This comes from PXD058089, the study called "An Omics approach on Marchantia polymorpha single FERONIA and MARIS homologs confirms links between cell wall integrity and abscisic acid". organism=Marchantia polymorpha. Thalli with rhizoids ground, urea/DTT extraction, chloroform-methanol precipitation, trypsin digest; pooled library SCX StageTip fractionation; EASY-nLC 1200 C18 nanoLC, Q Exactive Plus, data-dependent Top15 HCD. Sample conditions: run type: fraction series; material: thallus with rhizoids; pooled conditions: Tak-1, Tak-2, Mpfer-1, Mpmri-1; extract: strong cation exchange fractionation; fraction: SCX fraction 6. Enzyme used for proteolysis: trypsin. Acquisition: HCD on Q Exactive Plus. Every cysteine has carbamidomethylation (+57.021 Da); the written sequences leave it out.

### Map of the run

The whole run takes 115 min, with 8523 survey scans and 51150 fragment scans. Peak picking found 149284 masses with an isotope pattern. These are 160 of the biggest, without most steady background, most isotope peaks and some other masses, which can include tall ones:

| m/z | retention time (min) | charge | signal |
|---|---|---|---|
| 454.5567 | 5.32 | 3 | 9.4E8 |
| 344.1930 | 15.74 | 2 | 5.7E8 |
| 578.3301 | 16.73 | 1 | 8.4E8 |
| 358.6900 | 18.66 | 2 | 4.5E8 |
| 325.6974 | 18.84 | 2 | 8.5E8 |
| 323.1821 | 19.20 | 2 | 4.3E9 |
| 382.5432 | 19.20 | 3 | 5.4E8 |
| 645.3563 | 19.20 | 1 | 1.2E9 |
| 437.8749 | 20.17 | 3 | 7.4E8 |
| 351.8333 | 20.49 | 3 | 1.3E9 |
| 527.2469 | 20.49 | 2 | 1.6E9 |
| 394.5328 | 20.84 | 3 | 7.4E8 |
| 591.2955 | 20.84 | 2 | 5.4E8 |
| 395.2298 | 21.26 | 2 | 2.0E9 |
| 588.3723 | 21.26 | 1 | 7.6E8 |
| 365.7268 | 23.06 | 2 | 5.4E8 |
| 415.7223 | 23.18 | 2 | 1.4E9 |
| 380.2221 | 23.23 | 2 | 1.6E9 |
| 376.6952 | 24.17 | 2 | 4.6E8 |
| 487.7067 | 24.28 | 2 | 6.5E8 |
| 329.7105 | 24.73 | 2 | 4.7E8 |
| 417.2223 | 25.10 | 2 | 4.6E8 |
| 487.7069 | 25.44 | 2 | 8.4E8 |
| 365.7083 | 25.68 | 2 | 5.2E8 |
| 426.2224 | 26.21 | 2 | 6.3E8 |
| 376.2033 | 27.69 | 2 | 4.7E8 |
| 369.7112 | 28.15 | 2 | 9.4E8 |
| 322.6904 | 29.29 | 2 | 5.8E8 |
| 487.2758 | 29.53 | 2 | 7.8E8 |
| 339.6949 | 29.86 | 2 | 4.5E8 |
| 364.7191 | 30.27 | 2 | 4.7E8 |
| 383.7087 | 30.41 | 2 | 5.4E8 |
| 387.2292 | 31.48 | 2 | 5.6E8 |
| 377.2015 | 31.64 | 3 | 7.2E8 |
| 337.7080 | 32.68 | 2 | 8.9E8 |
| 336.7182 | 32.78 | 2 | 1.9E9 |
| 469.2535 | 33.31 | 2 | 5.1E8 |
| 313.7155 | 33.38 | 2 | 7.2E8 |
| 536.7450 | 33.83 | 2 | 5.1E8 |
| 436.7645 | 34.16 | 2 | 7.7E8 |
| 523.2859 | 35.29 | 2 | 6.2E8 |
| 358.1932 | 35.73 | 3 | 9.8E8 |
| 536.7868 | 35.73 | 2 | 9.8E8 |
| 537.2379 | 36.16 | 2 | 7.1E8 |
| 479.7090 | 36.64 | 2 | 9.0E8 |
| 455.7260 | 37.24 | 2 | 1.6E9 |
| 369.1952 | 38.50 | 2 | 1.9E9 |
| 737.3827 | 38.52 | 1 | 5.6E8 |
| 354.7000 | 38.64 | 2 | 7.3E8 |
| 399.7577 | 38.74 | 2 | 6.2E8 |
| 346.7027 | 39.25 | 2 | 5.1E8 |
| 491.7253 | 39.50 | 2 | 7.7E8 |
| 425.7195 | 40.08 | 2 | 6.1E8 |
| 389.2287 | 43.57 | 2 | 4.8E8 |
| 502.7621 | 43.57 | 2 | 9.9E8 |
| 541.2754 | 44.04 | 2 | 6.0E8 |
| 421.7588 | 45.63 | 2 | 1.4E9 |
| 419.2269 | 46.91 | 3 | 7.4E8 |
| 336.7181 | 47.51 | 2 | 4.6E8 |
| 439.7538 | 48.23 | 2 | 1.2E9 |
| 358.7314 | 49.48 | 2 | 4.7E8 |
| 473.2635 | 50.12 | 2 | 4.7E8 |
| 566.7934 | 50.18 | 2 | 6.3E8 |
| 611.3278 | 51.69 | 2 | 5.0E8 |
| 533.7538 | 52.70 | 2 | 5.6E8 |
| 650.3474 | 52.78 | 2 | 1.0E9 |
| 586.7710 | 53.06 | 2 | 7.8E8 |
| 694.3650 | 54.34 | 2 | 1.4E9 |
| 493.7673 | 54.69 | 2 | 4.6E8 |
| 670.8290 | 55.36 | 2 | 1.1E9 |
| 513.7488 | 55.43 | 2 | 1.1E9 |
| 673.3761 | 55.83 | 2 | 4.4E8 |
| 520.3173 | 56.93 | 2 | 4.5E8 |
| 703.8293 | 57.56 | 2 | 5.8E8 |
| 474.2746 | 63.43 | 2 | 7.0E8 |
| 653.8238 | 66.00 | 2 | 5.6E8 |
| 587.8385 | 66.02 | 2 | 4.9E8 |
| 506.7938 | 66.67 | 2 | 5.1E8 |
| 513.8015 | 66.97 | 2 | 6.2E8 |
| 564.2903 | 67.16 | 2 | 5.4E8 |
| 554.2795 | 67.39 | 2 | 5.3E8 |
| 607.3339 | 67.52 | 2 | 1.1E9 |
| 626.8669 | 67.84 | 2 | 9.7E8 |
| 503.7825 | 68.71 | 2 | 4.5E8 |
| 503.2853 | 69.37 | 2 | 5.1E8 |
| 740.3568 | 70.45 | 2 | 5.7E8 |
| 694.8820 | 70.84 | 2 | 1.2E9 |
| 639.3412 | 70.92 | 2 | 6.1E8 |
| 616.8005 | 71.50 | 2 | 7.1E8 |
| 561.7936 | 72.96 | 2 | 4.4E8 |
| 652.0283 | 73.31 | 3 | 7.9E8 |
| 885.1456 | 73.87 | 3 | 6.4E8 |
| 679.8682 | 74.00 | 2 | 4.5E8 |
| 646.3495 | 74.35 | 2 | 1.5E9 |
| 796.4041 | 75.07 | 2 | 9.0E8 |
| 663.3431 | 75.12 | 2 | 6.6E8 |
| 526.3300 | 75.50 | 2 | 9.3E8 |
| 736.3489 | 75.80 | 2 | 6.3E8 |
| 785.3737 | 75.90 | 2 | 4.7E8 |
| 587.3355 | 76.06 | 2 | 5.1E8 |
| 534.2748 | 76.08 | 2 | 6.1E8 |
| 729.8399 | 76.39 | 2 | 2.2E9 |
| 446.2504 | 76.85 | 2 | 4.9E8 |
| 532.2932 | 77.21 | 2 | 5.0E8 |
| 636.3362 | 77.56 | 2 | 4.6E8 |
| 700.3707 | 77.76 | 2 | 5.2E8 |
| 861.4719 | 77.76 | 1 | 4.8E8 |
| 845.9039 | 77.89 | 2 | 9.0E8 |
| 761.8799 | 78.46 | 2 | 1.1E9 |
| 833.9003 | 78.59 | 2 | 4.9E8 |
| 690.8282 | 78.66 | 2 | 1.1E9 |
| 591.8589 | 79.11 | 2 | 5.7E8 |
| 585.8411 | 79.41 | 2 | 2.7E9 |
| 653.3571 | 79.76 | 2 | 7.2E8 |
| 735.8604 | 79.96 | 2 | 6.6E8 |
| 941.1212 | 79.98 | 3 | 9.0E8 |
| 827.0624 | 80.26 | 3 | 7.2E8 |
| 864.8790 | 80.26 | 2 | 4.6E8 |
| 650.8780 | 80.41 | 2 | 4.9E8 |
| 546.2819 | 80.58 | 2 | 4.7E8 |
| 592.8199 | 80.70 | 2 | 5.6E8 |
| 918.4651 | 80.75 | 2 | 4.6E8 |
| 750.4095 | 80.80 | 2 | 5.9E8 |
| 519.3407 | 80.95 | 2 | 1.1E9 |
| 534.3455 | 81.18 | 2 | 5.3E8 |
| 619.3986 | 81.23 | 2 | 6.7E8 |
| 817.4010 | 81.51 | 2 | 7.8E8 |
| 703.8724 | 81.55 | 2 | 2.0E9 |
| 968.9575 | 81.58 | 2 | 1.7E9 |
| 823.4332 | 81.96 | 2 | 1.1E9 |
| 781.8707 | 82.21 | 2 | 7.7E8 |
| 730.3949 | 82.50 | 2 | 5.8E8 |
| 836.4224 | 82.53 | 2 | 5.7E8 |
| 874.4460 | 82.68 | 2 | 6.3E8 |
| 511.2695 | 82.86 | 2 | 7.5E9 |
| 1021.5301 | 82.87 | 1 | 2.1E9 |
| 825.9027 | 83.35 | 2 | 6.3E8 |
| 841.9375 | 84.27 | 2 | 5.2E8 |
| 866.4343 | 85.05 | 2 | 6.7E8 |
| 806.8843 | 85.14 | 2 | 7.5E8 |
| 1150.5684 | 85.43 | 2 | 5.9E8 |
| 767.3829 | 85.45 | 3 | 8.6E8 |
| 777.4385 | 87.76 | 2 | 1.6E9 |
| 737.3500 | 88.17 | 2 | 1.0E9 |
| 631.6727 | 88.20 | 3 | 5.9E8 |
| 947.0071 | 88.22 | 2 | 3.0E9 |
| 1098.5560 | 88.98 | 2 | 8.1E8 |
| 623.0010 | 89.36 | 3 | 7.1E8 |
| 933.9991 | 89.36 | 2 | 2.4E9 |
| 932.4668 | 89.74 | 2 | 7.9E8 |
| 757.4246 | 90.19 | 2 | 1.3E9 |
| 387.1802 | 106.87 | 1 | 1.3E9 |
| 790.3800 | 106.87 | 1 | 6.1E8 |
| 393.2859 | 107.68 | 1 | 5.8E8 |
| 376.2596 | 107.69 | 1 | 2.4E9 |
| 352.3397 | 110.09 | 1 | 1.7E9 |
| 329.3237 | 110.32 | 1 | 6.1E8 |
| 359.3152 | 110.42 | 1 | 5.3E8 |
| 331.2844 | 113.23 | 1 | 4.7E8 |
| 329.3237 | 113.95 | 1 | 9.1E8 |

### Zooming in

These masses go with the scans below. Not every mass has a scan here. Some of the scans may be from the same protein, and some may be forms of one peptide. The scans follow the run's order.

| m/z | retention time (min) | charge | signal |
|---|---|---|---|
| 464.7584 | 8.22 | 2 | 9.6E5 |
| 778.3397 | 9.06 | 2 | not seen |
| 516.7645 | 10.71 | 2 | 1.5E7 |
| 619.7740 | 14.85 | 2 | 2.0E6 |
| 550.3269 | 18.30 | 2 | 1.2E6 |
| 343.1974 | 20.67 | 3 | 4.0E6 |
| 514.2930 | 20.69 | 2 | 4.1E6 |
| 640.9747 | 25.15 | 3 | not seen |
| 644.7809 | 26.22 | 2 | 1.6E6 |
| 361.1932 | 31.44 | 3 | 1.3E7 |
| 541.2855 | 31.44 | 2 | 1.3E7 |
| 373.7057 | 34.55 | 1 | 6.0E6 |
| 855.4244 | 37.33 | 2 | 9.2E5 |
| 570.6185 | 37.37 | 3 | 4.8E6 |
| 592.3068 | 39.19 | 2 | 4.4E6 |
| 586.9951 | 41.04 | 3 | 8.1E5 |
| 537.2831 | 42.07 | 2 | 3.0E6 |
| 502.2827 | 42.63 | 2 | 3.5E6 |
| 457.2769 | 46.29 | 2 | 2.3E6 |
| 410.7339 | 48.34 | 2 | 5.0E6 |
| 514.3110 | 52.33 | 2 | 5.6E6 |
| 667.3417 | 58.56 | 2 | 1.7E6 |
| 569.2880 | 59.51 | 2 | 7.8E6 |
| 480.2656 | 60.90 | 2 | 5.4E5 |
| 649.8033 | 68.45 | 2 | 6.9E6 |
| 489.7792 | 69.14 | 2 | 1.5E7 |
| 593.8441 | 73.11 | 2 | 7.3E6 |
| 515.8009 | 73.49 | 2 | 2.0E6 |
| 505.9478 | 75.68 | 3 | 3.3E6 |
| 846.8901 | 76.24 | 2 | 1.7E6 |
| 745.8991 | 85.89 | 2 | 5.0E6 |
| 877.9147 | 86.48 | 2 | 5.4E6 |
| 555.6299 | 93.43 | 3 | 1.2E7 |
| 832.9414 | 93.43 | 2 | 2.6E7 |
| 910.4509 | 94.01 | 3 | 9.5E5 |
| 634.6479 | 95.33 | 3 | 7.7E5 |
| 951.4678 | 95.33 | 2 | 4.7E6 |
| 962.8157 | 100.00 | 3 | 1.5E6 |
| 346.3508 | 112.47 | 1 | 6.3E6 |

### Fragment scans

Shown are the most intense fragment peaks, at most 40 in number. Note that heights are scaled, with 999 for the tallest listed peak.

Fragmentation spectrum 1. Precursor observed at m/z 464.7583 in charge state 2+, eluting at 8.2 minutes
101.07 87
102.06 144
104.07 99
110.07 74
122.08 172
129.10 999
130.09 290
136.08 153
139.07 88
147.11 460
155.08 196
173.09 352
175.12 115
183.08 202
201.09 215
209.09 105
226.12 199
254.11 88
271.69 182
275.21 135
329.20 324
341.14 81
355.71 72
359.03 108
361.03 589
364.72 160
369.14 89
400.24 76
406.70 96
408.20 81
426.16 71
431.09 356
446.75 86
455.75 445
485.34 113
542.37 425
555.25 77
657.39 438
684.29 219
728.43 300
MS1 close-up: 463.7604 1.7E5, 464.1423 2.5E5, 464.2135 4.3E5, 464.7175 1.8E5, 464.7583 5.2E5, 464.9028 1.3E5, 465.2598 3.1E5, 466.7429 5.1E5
Fragment assignments: 102.06: a1, 129.10: y1-18, 130.09: y1-17, 147.11: y1, 173.09: a2, 183.08: b2-18, 201.09: b2, 254.11: b3-18, 275.21: y2, 329.20: y6^2+, 355.71: y7-18^2+, 364.72: y7^2+, 400.24: y8^2+, 455.75: precursor-18^2+, 657.39: y6, 728.43: y7
Top hit: EAAEGVPKK
Match probability: 85%
Also possible: n/a

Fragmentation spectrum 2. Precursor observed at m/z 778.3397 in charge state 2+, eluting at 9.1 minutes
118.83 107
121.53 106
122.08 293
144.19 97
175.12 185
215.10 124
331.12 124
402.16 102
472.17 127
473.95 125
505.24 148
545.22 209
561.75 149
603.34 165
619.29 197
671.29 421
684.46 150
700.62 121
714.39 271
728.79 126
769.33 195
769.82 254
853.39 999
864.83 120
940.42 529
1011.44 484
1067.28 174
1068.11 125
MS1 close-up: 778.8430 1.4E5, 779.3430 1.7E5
Fragment assignments: 175.12: y1, 215.10: b2, 331.12: internal SNE, 402.16: internal SNEA, 505.24: y4, 545.22: b5, 561.75: y10-18^2+, 671.29: y12^2+, 769.33: precursor-18^2+, 769.82: precursor-17^2+, 853.39: y7, 940.42: y8
Top hit: VDSNEASPHNSNER
Match probability: 99%
Also possible: n/a

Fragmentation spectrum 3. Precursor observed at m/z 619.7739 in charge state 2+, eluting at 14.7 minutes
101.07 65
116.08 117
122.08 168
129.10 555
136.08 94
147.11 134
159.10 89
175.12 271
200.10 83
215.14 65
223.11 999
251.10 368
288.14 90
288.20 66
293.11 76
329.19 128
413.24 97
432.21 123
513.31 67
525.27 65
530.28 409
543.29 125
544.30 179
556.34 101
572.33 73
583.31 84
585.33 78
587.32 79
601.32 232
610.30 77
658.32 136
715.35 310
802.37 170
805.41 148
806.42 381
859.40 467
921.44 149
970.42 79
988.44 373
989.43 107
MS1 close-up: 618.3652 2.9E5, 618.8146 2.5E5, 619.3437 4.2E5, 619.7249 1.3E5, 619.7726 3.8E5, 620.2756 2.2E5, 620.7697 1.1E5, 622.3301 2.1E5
Fragment assignments: 136.08: immonium Y, 175.12: y1, 223.11: a2, 251.10: b2, 293.11: internal YE, 329.19: y3, 658.32: y7, 715.35: y8, 802.37: y9, 859.40: y10, 970.42: y11-18, 988.44: y11
Top hit: SYEGSGGSNAGPR
Match probability: 99%
Also possible: n/a

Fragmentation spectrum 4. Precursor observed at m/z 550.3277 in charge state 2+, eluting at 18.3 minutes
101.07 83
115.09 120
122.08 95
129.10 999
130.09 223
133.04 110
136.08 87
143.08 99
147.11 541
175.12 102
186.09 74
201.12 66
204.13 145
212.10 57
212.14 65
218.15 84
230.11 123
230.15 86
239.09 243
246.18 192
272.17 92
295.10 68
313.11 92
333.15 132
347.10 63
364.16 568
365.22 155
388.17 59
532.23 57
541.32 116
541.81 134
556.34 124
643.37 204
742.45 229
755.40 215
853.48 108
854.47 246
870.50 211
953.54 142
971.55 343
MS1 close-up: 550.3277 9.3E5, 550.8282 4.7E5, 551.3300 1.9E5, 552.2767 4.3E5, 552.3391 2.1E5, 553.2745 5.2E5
Fragment assignments: 101.07: immonium Q, 129.10: y1-18, 130.09: y1-17, 147.11: y1, 212.10: internal PN, 212.14: b2-18, 230.11: internal TQ, 230.15: b2, 246.18: y2, 541.32: precursor-18^2+, 541.81: precursor-17^2+, 556.34: y5, 643.37: y6, 742.45: y7, 755.40: b7, 853.48: y8-17, 854.47: b8, 870.50: y8, 953.54: b9, 971.55: y9
Top hit: KTQVSPNVVK
Match probability: 99%
Also possible: n/a

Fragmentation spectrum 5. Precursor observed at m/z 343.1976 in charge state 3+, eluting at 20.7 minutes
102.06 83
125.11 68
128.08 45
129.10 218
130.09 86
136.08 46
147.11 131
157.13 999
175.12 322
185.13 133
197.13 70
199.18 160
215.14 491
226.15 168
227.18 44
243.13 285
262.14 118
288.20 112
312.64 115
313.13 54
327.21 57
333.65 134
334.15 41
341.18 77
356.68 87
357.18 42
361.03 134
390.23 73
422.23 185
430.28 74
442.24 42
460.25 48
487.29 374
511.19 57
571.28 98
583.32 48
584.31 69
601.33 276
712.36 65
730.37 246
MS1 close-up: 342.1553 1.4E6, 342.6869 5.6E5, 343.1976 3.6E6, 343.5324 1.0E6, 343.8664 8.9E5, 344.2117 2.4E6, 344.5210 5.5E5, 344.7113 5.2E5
Fragment assignments: 102.06: immonium E, 129.10: y1-18, 130.09: y1-17, 147.11: y1, 157.13: a2, 185.13: b2, 199.18: internal IL-28, 215.14: internal LE-28, 226.15: internal PK, 227.18: internal IL, 243.13: internal LE, 262.14: y2, 341.18: internal PKD, 356.68: y6-18^2+, 357.18: y6-17^2+, 390.23: y3, 422.23: y7^2+, 487.29: y4, 583.32: y5-18, 584.31: y5-17, 601.33: y5, 712.36: y6-18, 730.37: y6
Top hit: AILENPKDK
Match probability: 99%
Also possible: n/a

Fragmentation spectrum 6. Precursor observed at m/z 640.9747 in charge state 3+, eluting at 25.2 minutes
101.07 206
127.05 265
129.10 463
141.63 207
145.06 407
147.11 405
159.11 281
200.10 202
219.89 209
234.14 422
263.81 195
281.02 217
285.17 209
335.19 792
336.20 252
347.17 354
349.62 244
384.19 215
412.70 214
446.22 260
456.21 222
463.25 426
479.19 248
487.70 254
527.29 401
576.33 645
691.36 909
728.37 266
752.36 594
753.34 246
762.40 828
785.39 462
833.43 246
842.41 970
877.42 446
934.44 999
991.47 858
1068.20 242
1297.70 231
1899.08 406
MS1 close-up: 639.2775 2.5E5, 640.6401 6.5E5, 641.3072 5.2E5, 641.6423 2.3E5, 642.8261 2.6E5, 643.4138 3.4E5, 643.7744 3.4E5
Fragment assignments: 101.07: a1, 127.05: internal SG-18, 129.10: y1-18, 145.06: internal SG, 147.11: y1, 234.14: y2, 285.17: b2, 335.19: y3, 384.19: b7-18^2+, 412.70: b8-18^2+, 446.22: y4-17, 456.21: b9-18^2+, 463.25: y4, 527.29: b4, 576.33: y5, 691.36: y6, 728.37: b6, 762.40: y7, 785.39: b7, 842.41: b8, 877.42: y8, 934.44: y9, 991.47: y10
Top hit: QRLENSGGSGGDADLQTSK via the M+1 peak
Match probability: 99%
Also possible: n/a

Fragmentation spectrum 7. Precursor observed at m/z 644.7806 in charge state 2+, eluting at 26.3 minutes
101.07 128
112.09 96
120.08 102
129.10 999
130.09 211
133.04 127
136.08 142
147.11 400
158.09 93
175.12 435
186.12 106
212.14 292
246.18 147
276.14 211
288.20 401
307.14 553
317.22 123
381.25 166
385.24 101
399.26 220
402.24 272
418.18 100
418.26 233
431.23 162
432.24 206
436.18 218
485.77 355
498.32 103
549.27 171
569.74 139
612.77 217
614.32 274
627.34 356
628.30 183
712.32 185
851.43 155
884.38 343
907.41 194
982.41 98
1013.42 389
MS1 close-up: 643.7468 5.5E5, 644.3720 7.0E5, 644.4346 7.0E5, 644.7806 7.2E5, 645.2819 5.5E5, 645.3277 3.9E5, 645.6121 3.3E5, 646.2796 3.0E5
Fragment assignments: 129.10: y1-18, 130.09: y1-17, 133.04: immonium C(cam), 136.08: immonium Y, 147.11: y1, 212.14: b2-64, 276.14: b2, 307.14: y2, 418.18: y3-18, 436.18: y3, 549.27: y4, 612.77: precursor-64^2+, 712.32: y5, 884.38: y7, 982.41: b8, 1013.42: y8
Top hit: M(ox)KEGDYLECK
Match probability: 99%
Also possible: n/a

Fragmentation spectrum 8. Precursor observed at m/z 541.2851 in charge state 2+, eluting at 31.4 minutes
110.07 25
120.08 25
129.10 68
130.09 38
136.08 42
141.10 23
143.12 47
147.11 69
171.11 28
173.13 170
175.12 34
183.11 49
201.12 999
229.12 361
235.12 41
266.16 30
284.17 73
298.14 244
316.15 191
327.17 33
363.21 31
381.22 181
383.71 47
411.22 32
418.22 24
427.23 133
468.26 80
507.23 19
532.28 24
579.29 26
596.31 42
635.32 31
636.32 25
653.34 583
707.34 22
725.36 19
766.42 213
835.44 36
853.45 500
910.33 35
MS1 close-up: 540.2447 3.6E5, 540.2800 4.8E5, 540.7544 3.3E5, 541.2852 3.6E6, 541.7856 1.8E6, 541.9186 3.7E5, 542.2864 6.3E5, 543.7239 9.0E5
Fragment assignments: 110.07: immonium H, 129.10: y1-18, 130.09: y1-17, 143.12: internal LG-28, 147.11: y1, 171.11: internal LG, 201.12: a2, 229.12: b2, 235.12: internal PH, 266.16: y2-18, 284.17: y2, 298.14: b3-18, 316.15: b3, 327.17: y6^2+, 363.21: y3-18, 381.22: y3, 383.71: y7^2+, 411.22: b4-18, 418.22: y8-18^2+, 427.23: y8^2+, 468.26: y4, 532.28: precursor-18^2+, 579.29: y5-17, 596.31: y5, 635.32: y6-18, 653.34: y6, 766.42: y7, 835.44: y8-18, 853.45: y8
Top hit: DLSLGQSPHK
Match probability: 99%
Also possible: n/a

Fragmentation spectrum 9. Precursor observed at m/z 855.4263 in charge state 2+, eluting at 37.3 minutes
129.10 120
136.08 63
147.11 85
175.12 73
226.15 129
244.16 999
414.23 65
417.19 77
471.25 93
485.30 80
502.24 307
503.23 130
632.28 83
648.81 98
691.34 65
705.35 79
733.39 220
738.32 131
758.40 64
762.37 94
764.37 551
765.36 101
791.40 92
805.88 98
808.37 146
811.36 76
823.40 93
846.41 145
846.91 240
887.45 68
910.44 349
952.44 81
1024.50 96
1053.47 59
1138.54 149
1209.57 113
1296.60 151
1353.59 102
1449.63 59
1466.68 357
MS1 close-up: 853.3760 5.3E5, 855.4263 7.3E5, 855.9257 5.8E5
Fragment assignments: 129.10: y1-18, 147.11: y1, 226.15: y2-18, 244.16: y2, 414.23: b4, 485.30: y5, 648.81: y13^2+, 705.35: y14^2+, 758.40: y8, 762.37: y15^2+, 805.88: y16^2+, 823.40: b8, 846.41: precursor-18^2+, 846.91: precursor-17^2+, 887.45: y9, 952.44: b9, 1024.50: y10, 1138.54: y11, 1209.57: y12, 1296.60: y13, 1353.59: b14, 1449.63: b15-17, 1466.68: b15
Top hit: VSNLSANHESGEAGLPK
Match probability: 99%
Also possible: n/a

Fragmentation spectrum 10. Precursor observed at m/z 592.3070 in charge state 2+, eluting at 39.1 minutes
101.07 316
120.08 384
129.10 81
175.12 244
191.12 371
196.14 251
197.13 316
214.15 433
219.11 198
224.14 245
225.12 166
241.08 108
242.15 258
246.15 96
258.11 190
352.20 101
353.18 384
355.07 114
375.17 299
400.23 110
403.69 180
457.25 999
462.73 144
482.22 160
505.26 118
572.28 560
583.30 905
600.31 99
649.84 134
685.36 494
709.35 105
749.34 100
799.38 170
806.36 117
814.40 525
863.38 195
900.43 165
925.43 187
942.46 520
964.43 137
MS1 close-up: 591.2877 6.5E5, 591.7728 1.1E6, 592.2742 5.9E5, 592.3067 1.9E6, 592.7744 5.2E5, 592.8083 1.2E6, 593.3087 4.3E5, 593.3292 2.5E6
Fragment assignments: 101.07: a1, 175.12: y1, 214.15: a2, 224.14: b2-18, 225.12: b2-17, 242.15: b2, 246.15: y2, 258.11: internal QE, 352.20: b3-18, 353.18: b3-17, 400.23: y4, 457.25: y5, 462.73: y9-18^2+, 482.22: b4-17, 572.28: y6, 583.30: precursor-18^2+, 685.36: y7, 709.35: b6-18, 814.40: y8, 925.43: y9-17, 942.46: y9
Top hit: QLQELDGPGAR
Match probability: 99%
Also possible: n/a

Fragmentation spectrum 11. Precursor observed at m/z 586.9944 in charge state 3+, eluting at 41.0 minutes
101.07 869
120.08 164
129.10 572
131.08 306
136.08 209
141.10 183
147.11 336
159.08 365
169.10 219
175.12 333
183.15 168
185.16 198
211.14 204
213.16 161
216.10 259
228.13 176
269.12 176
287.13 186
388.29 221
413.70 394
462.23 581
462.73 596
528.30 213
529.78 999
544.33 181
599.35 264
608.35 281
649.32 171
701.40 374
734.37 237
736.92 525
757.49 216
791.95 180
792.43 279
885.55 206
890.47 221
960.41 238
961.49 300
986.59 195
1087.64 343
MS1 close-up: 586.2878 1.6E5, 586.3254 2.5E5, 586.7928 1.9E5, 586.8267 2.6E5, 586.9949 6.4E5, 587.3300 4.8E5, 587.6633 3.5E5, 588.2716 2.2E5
Fragment assignments: 101.07: immonium Q, 129.10: y1-18, 131.08: a2, 147.11: y1, 159.08: b2, 269.12: b3-18, 287.13: b3, 388.29: y3, 544.33: y10^2+, 599.35: y11-18^2+, 608.35: y11^2+, 701.40: y13^2+, 736.92: y14^2+, 757.49: y7, 791.95: y15-18^2+, 792.43: y15-17^2+, 885.55: y8, 986.59: y9, 1087.64: y10
Top hit: ASQASVQTTQAQAVLKK
Match probability: 99%
Also possible: n/a

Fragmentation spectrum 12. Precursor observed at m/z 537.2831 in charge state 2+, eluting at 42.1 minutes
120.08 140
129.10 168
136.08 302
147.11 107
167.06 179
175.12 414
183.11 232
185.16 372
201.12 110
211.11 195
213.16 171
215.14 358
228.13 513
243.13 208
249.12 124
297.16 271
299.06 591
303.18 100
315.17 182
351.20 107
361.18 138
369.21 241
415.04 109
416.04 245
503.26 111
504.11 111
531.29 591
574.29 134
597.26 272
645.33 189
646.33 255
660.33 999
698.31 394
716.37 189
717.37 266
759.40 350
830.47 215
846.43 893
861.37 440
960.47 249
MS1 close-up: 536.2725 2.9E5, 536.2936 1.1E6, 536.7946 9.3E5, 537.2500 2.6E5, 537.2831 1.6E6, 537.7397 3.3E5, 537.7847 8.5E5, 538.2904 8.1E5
Fragment assignments: 175.12: y1, 211.11: b2-17, 228.13: b2, 297.16: b3-18, 315.17: b3, 361.18: y3, 531.29: y5, 660.33: y6, 759.40: y7, 846.43: y8, 960.47: y9
Top hit: LNSVEGLGER
Match probability: 99%
Also possible: n/a

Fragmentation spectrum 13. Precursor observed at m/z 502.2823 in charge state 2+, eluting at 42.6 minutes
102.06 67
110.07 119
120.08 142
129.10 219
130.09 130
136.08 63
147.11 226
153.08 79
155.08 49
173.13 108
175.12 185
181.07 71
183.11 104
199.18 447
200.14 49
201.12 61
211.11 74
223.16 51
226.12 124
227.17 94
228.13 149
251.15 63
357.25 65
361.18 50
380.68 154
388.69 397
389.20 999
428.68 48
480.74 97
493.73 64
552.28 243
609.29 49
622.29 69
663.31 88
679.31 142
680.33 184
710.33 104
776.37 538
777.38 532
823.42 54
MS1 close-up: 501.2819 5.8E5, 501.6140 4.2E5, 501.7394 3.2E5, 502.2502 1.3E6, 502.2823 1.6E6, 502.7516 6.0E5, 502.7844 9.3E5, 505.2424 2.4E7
Fragment assignments: 120.08: immonium F, 129.10: y1-18, 130.09: y1-17, 147.11: y1, 199.18: a2, 226.12: internal PQ, 227.17: b2, 380.68: y7-17^2+, 389.20: y7^2+, 552.28: y5, 663.31: y6-17, 680.33: y6, 777.38: y7
Top hit: LIPQGSNFK
Match probability: 85%
Also possible: n/a

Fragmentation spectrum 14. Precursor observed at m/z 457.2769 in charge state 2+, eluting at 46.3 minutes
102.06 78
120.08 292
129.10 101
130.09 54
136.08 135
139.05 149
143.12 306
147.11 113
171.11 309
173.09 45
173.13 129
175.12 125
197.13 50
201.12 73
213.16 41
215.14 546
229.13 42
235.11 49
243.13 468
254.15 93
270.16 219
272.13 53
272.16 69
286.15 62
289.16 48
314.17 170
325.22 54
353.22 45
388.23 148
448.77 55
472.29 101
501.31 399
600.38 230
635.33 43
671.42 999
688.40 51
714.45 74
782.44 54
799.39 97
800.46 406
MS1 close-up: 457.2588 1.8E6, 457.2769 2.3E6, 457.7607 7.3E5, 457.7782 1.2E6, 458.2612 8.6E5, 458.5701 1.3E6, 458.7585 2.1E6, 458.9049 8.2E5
Fragment assignments: 102.06: immonium E, 143.12: internal AV-28, 171.11: internal AV, 175.12: y1, 213.16: internal VL, 215.14: a2, 243.13: b2, 272.13: y2-17, 289.16: y2, 314.17: b3, 388.23: y3, 448.77: precursor-17^2+, 501.31: y4, 600.38: y5, 671.42: y6, 782.44: y7-18, 800.46: y7
Top hit: IEAVLVNR
Match probability: 99%
Also possible: n/a

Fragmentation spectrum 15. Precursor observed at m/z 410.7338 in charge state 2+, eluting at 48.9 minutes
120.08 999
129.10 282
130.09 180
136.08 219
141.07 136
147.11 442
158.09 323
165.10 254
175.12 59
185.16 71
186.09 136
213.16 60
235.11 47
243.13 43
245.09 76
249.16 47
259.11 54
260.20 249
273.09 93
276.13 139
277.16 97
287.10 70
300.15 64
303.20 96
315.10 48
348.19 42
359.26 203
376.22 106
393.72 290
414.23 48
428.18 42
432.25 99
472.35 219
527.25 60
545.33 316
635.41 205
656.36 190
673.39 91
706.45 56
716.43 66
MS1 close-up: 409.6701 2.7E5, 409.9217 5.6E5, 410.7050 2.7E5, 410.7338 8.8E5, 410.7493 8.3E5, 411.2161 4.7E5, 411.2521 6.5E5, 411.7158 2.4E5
Fragment assignments: 120.08: immonium F, 129.10: y1-18, 130.09: y1-17, 147.11: y1, 243.13: internal IE, 259.11: b2-17, 276.13: b2, 300.15: internal IEG, 303.20: y3, 414.23: y4-18, 432.25: y4, 545.33: y5, 656.36: y6-17, 673.39: y6
Top hit: FQIEGVK
Match probability: 99%
Also possible: n/a
Likely also present: NAYIVIK/2 at m/z 410.75, with 186.09: b2, 260.20: y2, 359.26: y3, 472.35: y4, 635.41: y5, 706.45: y6

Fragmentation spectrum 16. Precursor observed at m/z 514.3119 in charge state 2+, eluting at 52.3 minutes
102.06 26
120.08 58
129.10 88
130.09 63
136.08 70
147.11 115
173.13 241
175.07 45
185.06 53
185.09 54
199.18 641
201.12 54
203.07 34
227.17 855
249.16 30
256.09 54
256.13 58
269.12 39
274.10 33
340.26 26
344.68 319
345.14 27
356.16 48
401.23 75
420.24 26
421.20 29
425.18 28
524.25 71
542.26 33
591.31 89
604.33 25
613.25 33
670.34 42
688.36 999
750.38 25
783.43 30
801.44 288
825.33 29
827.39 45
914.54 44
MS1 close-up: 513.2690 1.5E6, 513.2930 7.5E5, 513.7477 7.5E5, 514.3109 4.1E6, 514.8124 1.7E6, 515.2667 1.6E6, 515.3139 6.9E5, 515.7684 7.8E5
Fragment assignments: 129.10: y1-18, 130.09: y1-17, 147.11: y1, 175.07: internal SS, 199.18: a2, 227.17: b2, 269.12: internal PGN, 340.26: b3, 344.68: y7^2+, 356.16: internal PGNS, 401.23: y8^2+, 420.24: y4, 542.26: internal PGNSSV, 591.31: y6, 670.34: y7-18, 688.36: y7, 783.43: y8-18, 801.44: y8, 914.54: y9
Top hit: ILLPGNSSVK
Match probability: 99%
Also possible: n/a

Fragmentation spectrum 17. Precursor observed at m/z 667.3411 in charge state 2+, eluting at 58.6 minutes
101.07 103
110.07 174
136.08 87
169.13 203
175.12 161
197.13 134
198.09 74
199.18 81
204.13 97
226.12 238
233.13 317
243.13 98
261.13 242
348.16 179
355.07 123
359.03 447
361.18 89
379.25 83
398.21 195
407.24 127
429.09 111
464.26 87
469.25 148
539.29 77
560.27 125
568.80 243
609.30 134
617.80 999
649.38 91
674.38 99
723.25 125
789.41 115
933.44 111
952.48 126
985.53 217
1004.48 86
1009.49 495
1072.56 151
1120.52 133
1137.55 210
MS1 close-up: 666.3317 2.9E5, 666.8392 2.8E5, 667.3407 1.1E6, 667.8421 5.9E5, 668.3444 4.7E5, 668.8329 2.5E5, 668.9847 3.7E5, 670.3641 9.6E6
Fragment assignments: 101.07: immonium Q, 136.08: immonium Y, 169.13: a2, 175.12: y1, 197.13: b2, 226.12: internal PQ, 361.18: y3, 560.27: y10-18^2+, 609.30: y11-17^2+, 617.80: y11^2+, 674.38: y6, 789.41: y7, 952.48: y8, 1009.49: y9, 1120.52: y10-17, 1137.55: y10
Top hit: VPQGYDTLVGER
Match probability: 99%
Also possible: n/a

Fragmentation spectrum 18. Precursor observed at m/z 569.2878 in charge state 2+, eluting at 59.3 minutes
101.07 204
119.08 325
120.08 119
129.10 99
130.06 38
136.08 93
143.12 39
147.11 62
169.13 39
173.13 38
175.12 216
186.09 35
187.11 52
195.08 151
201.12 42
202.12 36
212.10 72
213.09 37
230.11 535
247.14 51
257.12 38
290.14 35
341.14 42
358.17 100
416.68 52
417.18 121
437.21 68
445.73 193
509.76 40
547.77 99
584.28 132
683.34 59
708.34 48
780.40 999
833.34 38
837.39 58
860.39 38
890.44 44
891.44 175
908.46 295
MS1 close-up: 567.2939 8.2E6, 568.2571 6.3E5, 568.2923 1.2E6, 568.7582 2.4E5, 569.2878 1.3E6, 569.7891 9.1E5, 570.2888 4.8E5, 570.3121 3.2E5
Fragment assignments: 101.07: immonium Q, 120.08: immonium F, 175.12: y1, 202.12: a2, 212.10: b2-18, 213.09: b2-17, 230.11: b2, 257.12: internal QQ, 290.14: y2, 341.14: b3-17, 358.17: b3, 437.21: y3, 445.73: y7-18^2+, 509.76: y8-18^2+, 584.28: y4, 683.34: y5, 780.40: y6, 890.44: y7-18, 891.44: y7-17, 908.46: y7
Top hit: TQQPVFFDR
Match probability: 99%
Also possible: n/a

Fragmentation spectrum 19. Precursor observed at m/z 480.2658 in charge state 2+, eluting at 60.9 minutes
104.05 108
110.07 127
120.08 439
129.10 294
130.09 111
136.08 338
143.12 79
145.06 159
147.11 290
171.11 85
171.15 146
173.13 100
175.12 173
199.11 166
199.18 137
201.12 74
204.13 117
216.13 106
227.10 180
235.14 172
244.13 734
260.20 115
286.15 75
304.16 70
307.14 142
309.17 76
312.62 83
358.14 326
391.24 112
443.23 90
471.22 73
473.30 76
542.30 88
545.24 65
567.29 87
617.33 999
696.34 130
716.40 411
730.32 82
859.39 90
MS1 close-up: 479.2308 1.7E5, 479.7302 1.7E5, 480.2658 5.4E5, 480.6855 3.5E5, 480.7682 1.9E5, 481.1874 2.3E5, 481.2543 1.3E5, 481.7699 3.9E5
Fragment assignments: 104.05: immonium M, 129.10: y1-18, 130.09: y1-17, 145.06: b2, 147.11: y1, 199.11: internal PE-28, 216.13: a3, 227.10: internal PE, 244.13: b3, 260.20: y2, 309.17: y5^2+, 358.14: internal PEM, 391.24: y3, 471.22: internal PEML, 617.33: y5, 716.40: y6
Top hit: SGVVPEMLK
Match probability: 99%
Also possible: n/a

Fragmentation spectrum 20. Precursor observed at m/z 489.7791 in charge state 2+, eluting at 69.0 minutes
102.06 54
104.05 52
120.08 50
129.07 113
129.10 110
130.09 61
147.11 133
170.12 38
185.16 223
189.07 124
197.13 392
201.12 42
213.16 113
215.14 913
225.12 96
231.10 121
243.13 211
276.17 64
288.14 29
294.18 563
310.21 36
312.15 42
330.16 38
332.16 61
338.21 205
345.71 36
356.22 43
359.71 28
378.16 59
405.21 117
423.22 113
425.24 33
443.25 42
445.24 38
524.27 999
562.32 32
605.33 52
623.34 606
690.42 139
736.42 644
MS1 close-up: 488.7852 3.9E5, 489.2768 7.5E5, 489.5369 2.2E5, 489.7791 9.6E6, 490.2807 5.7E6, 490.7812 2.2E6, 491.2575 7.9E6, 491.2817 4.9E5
Fragment assignments: 102.06: a1, 120.08: immonium F, 129.10: y1-18, 130.09: y1-17, 147.11: y1, 185.16: internal LV-28, 201.12: internal VT, 213.16: internal LV, 215.14: a2, 225.12: b2-18, 231.10: internal TE, 243.13: b2, 276.17: y2-18, 294.18: y2, 312.15: internal VTE-18, 330.16: internal VTE, 338.21: b3-18, 356.22: b3, 359.71: y6-18^2+, 378.16: internal TEF, 405.21: y3-18, 423.22: y3, 443.25: internal LVTE, 524.27: y4, 605.33: y5-18, 623.34: y5, 736.42: y6
Top hit: EILVTEFK
Match probability: 99%
Also possible: n/a

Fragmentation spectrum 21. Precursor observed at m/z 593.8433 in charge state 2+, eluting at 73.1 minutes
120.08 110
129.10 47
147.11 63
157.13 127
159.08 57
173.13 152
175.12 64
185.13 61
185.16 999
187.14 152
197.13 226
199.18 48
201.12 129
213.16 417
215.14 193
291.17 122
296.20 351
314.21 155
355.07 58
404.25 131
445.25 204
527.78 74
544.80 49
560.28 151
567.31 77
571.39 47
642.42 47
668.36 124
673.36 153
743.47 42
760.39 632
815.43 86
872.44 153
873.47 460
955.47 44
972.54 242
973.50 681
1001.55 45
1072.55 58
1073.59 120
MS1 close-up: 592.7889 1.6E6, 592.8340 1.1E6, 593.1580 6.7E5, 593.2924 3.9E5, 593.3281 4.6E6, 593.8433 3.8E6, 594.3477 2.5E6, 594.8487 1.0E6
Fragment assignments: 173.13: internal TV-28, 175.12: y1, 185.16: internal VL-28, 187.14: a2, 197.13: b2-18, 201.12: internal TV, 213.16: internal VL, 215.14: b2, 296.20: b3-18, 314.21: b3, 445.25: y5, 560.28: y6, 673.36: y7, 760.39: y8, 873.47: y9, 972.54: y10, 1073.59: y11
Top hit: ITVLSIDGGGVR
Match probability: 99%
Also possible: n/a

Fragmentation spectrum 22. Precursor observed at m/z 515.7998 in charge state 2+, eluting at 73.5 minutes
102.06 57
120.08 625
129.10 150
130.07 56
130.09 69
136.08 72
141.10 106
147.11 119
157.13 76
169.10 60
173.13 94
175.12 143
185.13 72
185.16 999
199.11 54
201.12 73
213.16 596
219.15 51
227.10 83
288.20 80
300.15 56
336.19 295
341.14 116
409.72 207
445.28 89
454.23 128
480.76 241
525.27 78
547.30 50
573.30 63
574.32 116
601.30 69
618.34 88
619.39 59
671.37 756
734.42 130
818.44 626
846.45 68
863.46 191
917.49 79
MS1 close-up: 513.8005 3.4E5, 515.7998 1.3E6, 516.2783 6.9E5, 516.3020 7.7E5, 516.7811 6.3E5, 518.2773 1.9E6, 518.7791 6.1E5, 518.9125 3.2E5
Fragment assignments: 102.06: immonium E, 120.08: immonium F, 129.10: y1-18, 130.09: y1-17, 147.11: y1, 157.13: internal LA-28, 185.13: internal LA, 185.16: a2, 199.11: internal PE-28, 201.12: y2-17, 213.16: b2, 227.10: internal PE, 336.19: y6^2+, 341.14: internal PEN, 409.72: y7^2+, 445.28: y4, 454.23: internal PENL, 525.27: internal PENLA, 574.32: y5, 671.37: y6, 818.44: y7
Top hit: LVFPENLAK
Match probability: 99%
Also possible: n/a

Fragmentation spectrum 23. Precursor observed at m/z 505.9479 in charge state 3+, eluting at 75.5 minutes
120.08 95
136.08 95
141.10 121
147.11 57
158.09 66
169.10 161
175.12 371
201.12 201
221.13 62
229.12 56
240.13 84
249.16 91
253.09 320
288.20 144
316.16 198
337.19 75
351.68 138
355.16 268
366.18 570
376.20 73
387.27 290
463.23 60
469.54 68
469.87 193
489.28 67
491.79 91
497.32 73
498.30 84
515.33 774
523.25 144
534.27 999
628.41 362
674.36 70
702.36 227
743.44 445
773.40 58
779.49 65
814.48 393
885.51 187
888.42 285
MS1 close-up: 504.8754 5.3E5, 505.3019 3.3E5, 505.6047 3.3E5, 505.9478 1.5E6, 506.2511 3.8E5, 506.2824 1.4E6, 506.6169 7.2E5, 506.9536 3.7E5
Fragment assignments: 141.10: internal PA-28, 158.09: y1-17, 169.10: internal PA, 175.12: y1, 201.12: internal DI-28, 229.12: internal DI, 240.13: internal APA, 253.09: b2, 288.20: y2, 316.16: b6^2+, 337.19: internal PAPA, 351.68: b7^2+, 355.16: internal PAAD, 366.18: b3, 387.27: y3, 463.23: b4, 491.79: y9^2+, 497.32: y4-18, 498.30: y4-17, 515.33: y4, 523.25: internal PAPAAD, 534.27: b5, 628.41: y5, 674.36: a7, 702.36: b7, 743.44: y6, 773.40: b8, 814.48: y7, 885.51: y8, 888.42: b9
Top hit: DHLPAPAADIQVLR
Match probability: 99%
Also possible: n/a

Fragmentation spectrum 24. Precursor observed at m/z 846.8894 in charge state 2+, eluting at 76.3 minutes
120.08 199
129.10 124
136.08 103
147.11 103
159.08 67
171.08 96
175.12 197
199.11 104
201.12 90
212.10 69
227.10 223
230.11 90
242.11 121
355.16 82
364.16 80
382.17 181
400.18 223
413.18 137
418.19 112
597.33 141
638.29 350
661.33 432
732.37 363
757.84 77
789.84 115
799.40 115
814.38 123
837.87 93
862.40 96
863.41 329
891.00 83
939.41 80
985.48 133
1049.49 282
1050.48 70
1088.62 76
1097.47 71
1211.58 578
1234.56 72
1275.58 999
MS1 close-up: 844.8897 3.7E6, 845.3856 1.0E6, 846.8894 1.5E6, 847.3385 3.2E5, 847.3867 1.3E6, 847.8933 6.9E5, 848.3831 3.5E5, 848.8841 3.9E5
Fragment assignments: 159.08: internal GT, 171.08: b2-18, 175.12: y1, 199.11: internal TP, 212.10: internal TAG-18, 227.10: internal PE, 230.11: internal TAG, 242.11: b3-18, 400.18: b5-18, 413.18: internal PEW, 418.19: b5, 597.33: y5-64, 638.29: y10^2+, 661.33: y5, 732.37: y6, 863.41: y7, 1049.49: y8, 1211.58: y10-64, 1275.58: y10
Top hit: STAGTPEWMAPEM(ox)LR
Match probability: 90%
Also possible: n/a

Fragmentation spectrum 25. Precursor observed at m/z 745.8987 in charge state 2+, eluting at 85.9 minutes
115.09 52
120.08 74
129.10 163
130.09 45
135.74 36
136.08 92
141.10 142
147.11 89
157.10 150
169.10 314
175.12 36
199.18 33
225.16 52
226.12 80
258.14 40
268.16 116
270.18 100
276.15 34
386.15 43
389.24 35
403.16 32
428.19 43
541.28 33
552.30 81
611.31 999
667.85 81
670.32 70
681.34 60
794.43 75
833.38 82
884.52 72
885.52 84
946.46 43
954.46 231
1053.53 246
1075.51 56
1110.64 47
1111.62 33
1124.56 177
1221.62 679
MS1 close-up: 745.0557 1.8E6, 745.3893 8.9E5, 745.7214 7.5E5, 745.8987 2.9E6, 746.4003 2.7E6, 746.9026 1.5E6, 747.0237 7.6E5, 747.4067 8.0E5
Fragment assignments: 129.10: a2, 130.09: y1-17, 136.08: immonium Y, 141.10: internal PA-28, 147.11: y1, 157.10: b2, 169.10: internal PA, 258.14: y2-18, 268.16: internal PAV, 270.18: b3, 276.15: y2, 389.24: y3, 403.16: internal CLE, 428.19: internal PAVC, 541.28: internal PAVCL, 552.30: y4, 611.31: y10^2+, 667.85: y11^2+, 670.32: internal PAVCLE, 681.34: y5, 794.43: y6, 954.46: y7, 1053.53: y8, 1124.56: y9, 1221.62: y10
Top hit: GVIPAVCLEYLEK
Match probability: 99%
Also possible: n/a

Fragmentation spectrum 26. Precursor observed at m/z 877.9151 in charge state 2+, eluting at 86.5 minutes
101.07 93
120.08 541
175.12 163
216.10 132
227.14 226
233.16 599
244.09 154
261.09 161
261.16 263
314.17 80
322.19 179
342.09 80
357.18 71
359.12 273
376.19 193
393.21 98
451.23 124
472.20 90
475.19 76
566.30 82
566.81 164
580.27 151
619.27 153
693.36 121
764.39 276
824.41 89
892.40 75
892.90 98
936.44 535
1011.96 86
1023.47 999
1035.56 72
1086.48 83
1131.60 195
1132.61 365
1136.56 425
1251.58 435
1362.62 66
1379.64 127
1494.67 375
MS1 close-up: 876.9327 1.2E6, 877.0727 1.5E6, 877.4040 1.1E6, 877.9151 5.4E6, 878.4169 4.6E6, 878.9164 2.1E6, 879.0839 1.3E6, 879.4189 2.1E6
Fragment assignments: 101.07: immonium Q, 120.08: immonium F, 175.12: y1, 216.10: internal DQ-28, 233.16: a2, 244.09: internal DQ, 261.16: b2, 314.17: internal ALE, 322.19: y2, 357.18: internal LDQ, 359.12: internal DQD, 376.19: b3, 451.23: y3, 472.20: internal LDQD, 580.27: y4, 619.27: b5, 693.36: y5, 764.39: y6, 936.44: y8, 1023.47: y9, 1136.56: y10, 1251.58: y11, 1362.62: y12-17, 1379.64: y12, 1494.67: y13
Top hit: FLDQDLSGDALEEFR
Match probability: 99%
Also possible: n/a

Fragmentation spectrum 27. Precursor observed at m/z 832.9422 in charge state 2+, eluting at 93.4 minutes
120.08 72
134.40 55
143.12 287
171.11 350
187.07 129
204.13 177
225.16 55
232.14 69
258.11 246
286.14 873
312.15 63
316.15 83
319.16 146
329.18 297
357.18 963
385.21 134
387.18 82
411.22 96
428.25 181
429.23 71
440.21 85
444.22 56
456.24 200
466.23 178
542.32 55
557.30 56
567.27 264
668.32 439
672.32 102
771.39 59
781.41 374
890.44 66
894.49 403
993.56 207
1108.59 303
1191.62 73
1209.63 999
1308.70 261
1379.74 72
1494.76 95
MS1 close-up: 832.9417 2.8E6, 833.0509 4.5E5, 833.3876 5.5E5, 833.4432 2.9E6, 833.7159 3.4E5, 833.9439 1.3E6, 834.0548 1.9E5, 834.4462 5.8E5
Fragment assignments: 120.08: immonium F, 143.12: a2, 171.11: b2, 187.07: internal AD, 204.13: y2, 258.11: internal ADA, 286.14: b3, 316.15: internal VTD, 319.16: y3, 329.18: a4, 357.18: b4, 387.18: internal DAVT, 428.25: a5, 429.23: internal TDVL, 456.24: b5, 466.23: y4, 557.30: b6, 567.27: y5, 668.32: y6, 672.32: b7, 771.39: b8, 781.41: y7, 894.49: y8, 993.56: y9, 1108.59: y10, 1191.62: y11-18, 1209.63: y11, 1308.70: y12, 1379.74: y13, 1494.76: y14
Top hit: VADAVTDVLLTTFDGK
Match probability: 99%
Also possible: n/a

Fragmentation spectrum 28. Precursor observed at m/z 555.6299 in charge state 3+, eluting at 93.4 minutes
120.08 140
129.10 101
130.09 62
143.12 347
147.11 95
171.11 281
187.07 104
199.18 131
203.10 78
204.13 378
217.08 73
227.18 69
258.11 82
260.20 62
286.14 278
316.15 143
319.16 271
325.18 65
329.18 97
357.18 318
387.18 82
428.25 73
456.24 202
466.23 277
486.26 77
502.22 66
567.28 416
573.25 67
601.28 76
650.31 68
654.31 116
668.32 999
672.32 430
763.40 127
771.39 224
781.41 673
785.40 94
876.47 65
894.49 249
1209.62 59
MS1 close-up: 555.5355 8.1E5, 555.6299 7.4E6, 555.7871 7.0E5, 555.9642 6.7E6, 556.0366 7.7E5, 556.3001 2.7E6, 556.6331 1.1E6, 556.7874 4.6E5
The same neutral mass as scan 27, at another charge and at about the same time. The peaks in common include that scan's b8, y2, y3, y4, y5, y6, y7 and y8.
Fragment assignments: 120.08: immonium F, 129.10: y1-18, 130.09: y1-17, 143.12: a2, 147.11: y1, 171.11: b2, 187.07: internal AD, 199.18: internal LL-28, 203.10: internal TT, 204.13: y2, 217.08: internal TD, 227.18: internal LL, 258.11: internal ADA, 286.14: b3, 316.15: internal VTD, 319.16: y3, 329.18: a4, 357.18: b4, 387.18: internal DAVT, 428.25: a5, 456.24: b5, 466.23: y4, 567.28: y5, 650.31: y6-18, 654.31: b7-18, 668.32: y6, 672.32: b7, 763.40: y7-18, 771.39: b8, 781.41: y7, 876.47: y8-18, 894.49: y8
Top hit: VADAVTDVLLTTFDGK
Match probability: 99%
Also possible: n/a

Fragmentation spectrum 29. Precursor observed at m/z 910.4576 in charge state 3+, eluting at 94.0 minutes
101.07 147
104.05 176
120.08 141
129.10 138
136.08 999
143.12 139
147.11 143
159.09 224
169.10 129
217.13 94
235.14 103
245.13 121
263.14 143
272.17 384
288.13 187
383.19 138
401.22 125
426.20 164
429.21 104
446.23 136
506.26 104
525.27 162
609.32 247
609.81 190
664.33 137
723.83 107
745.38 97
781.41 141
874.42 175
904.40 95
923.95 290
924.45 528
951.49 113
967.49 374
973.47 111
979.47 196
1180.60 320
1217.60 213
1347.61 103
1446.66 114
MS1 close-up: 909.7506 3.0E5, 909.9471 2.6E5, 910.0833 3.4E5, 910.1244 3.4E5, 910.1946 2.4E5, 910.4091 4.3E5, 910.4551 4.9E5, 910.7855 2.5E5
Fragment assignments: 101.07: immonium Q, 104.05: immonium M, 120.08: immonium F, 129.10: y1-18, 136.08: immonium Y, 147.11: y1, 159.09: immonium W, 169.10: internal AP, 235.14: a2, 245.13: b2-18, 263.14: b2, 426.20: b3, 506.26: y4, 525.27: b4, 664.33: y6, 745.38: y7-18, 951.49: b8, 967.49: y9, 1180.60: y12
Top hit: VYYVLNQAPADWQGGVGFVSADMIK via the M+1 peak
Match probability: 90%
Also possible: n/a

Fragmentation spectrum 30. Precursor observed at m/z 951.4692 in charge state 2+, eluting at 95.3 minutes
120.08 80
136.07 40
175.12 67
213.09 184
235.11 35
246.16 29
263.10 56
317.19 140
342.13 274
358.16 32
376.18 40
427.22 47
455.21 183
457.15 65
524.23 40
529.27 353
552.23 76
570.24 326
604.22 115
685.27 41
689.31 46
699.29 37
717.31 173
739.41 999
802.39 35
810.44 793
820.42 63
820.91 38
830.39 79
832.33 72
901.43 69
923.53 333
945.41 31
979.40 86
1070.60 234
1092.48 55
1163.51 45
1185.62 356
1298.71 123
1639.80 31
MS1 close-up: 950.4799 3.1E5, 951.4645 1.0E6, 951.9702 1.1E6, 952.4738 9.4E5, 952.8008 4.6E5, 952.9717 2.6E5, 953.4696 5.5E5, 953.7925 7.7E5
Fragment assignments: 120.08: immonium F, 175.12: y1, 213.09: internal DP, 235.11: a2, 246.16: y2, 263.10: b2, 317.19: y3, 342.13: internal PDE, 358.16: internal DEL, 376.18: internal LDF, 455.21: internal PDEL, 457.15: internal DPDE, 529.27: y5, 570.24: internal PDELD, 604.22: b5, 689.31: a6, 699.29: b6-18, 717.31: b6, 739.41: y7, 810.44: y8, 820.42: y15^2+, 832.33: b7, 923.53: y9, 979.40: b8, 1070.60: y10, 1092.48: b9, 1185.62: y11, 1298.71: y12
Top hit: FDPDELDFLAPIPDAAR
Match probability: 99%
Also possible: n/a

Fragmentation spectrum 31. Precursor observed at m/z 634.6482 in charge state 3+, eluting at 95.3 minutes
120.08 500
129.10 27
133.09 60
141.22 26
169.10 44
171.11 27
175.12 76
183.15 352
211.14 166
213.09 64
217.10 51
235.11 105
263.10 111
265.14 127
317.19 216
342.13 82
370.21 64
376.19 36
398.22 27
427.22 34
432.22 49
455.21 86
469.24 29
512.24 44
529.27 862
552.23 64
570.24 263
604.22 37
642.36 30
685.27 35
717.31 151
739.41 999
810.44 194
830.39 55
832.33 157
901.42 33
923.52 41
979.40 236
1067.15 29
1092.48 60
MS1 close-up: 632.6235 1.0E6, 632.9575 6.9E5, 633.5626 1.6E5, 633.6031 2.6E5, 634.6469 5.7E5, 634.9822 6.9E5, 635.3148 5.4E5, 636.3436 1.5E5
Same neutral mass as scan 30, at another charge and at about the same time. Shared peaks include that scan's b8, b9, y1, y3, y5, y7, y8 and y9.
Fragment assignments: 120.08: immonium F, 169.10: internal AP, 175.12: y1, 183.15: internal PI-28, 211.14: internal PI, 213.09: internal DP, 235.11: a2, 263.10: b2, 265.14: y5^2+, 317.19: y3, 342.13: internal PDE, 370.21: y7^2+, 376.19: internal LDF, 432.22: y4, 455.21: internal PDEL, 512.24: y5-17, 529.27: y5, 570.24: internal PDELD, 604.22: b5, 642.36: y6, 717.31: b6, 739.41: y7, 810.44: y8, 832.33: b7, 923.52: y9, 979.40: b8, 1092.48: b9
Top hit: FDPDELDFLAPIPDAAR
Match probability: 99%
Also possible: n/a

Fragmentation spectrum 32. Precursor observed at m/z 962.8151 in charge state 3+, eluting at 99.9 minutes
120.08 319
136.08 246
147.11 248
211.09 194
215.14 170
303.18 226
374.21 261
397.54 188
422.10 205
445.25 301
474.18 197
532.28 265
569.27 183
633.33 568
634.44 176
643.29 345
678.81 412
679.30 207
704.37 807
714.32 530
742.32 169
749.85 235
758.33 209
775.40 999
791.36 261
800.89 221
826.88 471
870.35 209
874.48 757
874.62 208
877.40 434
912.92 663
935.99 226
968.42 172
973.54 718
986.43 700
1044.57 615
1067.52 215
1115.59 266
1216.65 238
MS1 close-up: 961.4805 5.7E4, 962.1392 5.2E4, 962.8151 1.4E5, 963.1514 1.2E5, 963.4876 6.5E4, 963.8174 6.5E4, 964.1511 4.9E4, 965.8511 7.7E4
Fragment assignments: 303.18: y3, 374.21: y4, 445.25: y5, 474.18: b5, 532.28: y6, 633.33: y7, 704.37: y8, 758.33: b8, 775.40: y9, 870.35: b9-17, 874.48: y10, 968.42: b10-18, 973.54: y11, 986.43: b10, 1044.57: y12, 1216.65: y14
Top hit: VDGSDGNLEVPMAAAATATAAVVAATSAAAGR
Match probability: 90%
Also possible: n/a

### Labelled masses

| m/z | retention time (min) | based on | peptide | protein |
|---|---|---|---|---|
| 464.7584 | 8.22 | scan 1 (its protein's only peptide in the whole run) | EAAEGVPKK | Uncharacterized protein (A0AAF6BU11) (rests on one peptide) |
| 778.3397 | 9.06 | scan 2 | VDSNEASPHNSNER | non-specific serine/threonine protein kinase (A0A2R6WL05) |
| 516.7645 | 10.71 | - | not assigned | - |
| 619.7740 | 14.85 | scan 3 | SYEGSGGSNAGPR | non-specific serine/threonine protein kinase (A0A2R6WL05) |
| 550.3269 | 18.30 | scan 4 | KTQVSPNVVK | NADH-cytochrome b5 reductase (A0A176WGT6) |
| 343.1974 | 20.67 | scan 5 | AILENPKDK | NADH-cytochrome b5 reductase (A0A176WGT6) |
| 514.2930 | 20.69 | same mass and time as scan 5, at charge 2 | AILENPKDK | NADH-cytochrome b5 reductase (A0A176WGT6) |
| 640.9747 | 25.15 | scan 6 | QRLENSGGSGGDADLQTSK via the M+1 peak | non-specific serine/threonine protein kinase (A0A2R6WL05) |
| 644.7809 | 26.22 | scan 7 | M(ox)KEGDYLECK | NADH-cytochrome b5 reductase (A0A176WGT6) |
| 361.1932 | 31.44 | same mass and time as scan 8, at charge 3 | DLSLGQSPHK | Patatin (A0A176WD98) |
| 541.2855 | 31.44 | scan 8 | DLSLGQSPHK | Patatin (A0A176WD98) |
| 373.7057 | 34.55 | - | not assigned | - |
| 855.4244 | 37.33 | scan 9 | VSNLSANHESGEAGLPK | non-specific serine/threonine protein kinase (A0A2R6WL05) |
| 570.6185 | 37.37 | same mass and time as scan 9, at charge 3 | VSNLSANHESGEAGLPK | non-specific serine/threonine protein kinase (A0A2R6WL05) |
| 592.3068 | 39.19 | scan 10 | QLQELDGPGAR | Patatin (A0A176WD98) |
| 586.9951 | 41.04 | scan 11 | ASQASVQTTQAQAVLKK | RNB domain-containing protein (A0AAF6AY76) |
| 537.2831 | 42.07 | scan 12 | LNSVEGLGER | non-specific serine/threonine protein kinase (A0A2R6WL05) |
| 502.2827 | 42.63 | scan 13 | LIPQGSNFK | Uncharacterized protein (A0A2R6XMG2) |
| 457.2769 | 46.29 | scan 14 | IEAVLVNR | non-specific serine/threonine protein kinase (A0A2R6WL05) |
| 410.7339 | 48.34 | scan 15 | FQIEGVK | Patatin (A0A176WD98) |
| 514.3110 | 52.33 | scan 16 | ILLPGNSSVK | Uncharacterized protein (A0A2R6XMG2) |
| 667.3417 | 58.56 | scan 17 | VPQGYDTLVGER | Uncharacterized protein (A0A176VQ48) |
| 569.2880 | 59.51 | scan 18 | TQQPVFFDR | Patatin (A0A176WD98) |
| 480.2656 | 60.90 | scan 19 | SGVVPEMLK | Uncharacterized protein (A0A176VQ48) |
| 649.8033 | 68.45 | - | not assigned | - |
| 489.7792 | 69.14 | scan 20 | EILVTEFK | Patatin (A0A176WD98) |
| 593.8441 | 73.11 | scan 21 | ITVLSIDGGGVR | Patatin (A0A176WD98) |
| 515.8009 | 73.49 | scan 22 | LVFPENLAK | RNB domain-containing protein (A0AAF6AY76) |
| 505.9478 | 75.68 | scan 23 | DHLPAPAADIQVLR | NADH-cytochrome b5 reductase (A0A176WGT6) |
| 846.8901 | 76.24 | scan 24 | STAGTPEWMAPEM(ox)LR | non-specific serine/threonine protein kinase (A0A2R6WL05) |
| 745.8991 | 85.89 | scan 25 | GVIPAVCLEYLEK | Patatin (A0A176WD98) |
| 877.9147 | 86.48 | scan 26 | FLDQDLSGDALEEFR | non-specific serine/threonine protein kinase (A0A2R6WL05) |
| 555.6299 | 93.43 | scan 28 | VADAVTDVLLTTFDGK | Patatin (A0A176WD98) |
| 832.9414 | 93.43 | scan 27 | VADAVTDVLLTTFDGK | Patatin (A0A176WD98) |
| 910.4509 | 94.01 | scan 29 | VYYVLNQAPADWQGGVGFVSADMIK via the M+1 peak | NADH-cytochrome b5 reductase (A0A176WGT6) |
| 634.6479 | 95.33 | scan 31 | FDPDELDFLAPIPDAAR | Uncharacterized protein (A0A2R6XMG2) |
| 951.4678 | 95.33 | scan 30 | FDPDELDFLAPIPDAAR | Uncharacterized protein (A0A2R6XMG2) |
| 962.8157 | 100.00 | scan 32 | VDGSDGNLEVPMAAAATATAAVVAATSAAAGR | non-specific serine/threonine protein kinase (A0A2R6WL05) |
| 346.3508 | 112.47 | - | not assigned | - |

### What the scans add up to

- Scans 2, 3, 6, 9, 12, 14, 24, 26 and 32: 9 peptides of non-specific serine/threonine protein kinase (MARPO_0079s0050, A0A2R6WL05). These scans cover residues 28-40, 106-124, 259-266, 279-295, 641-650, 713-744, 746-759, 905-919 and 1033-1047 of its 1180 residues.
- Scans 4, 5, 7, 23 and 29: 5 peptides of NADH-cytochrome b5 reductase (AXG93_3017s1070, A0A176WGT6). These scans cover residues 55-64, 205-214, 248-256 and 290-328 of its 355 residues.
- Scans 8, 10, 15, 18, 20, 21, 25, 27 and 28: 8 peptides of Patatin (AXG93_3943s1250, A0A176WD98). These scans cover residues 22-57, 135-142, 146-170, 239-248 and 315-321 of its 400 residues.
- Scans 11 and 22: 2 peptides of RNB domain-containing protein (Mp_3g07060, A0AAF6AY76). These scans cover residues 167-183 and 270-278 of its 865 residues.
- Scans 13, 16, 30 and 31: 3 peptides of Uncharacterized protein (MARPO_0008s0082, A0A2R6XMG2). These scans cover residues 17-33, 82-91 and 251-259 of its 280 residues.
- Scans 17 and 19: 2 peptides of Uncharacterized protein (AXG93_1231s1270, A0A176VQ48). These scans cover residues 414-422 and 549-560 of its 1348 residues.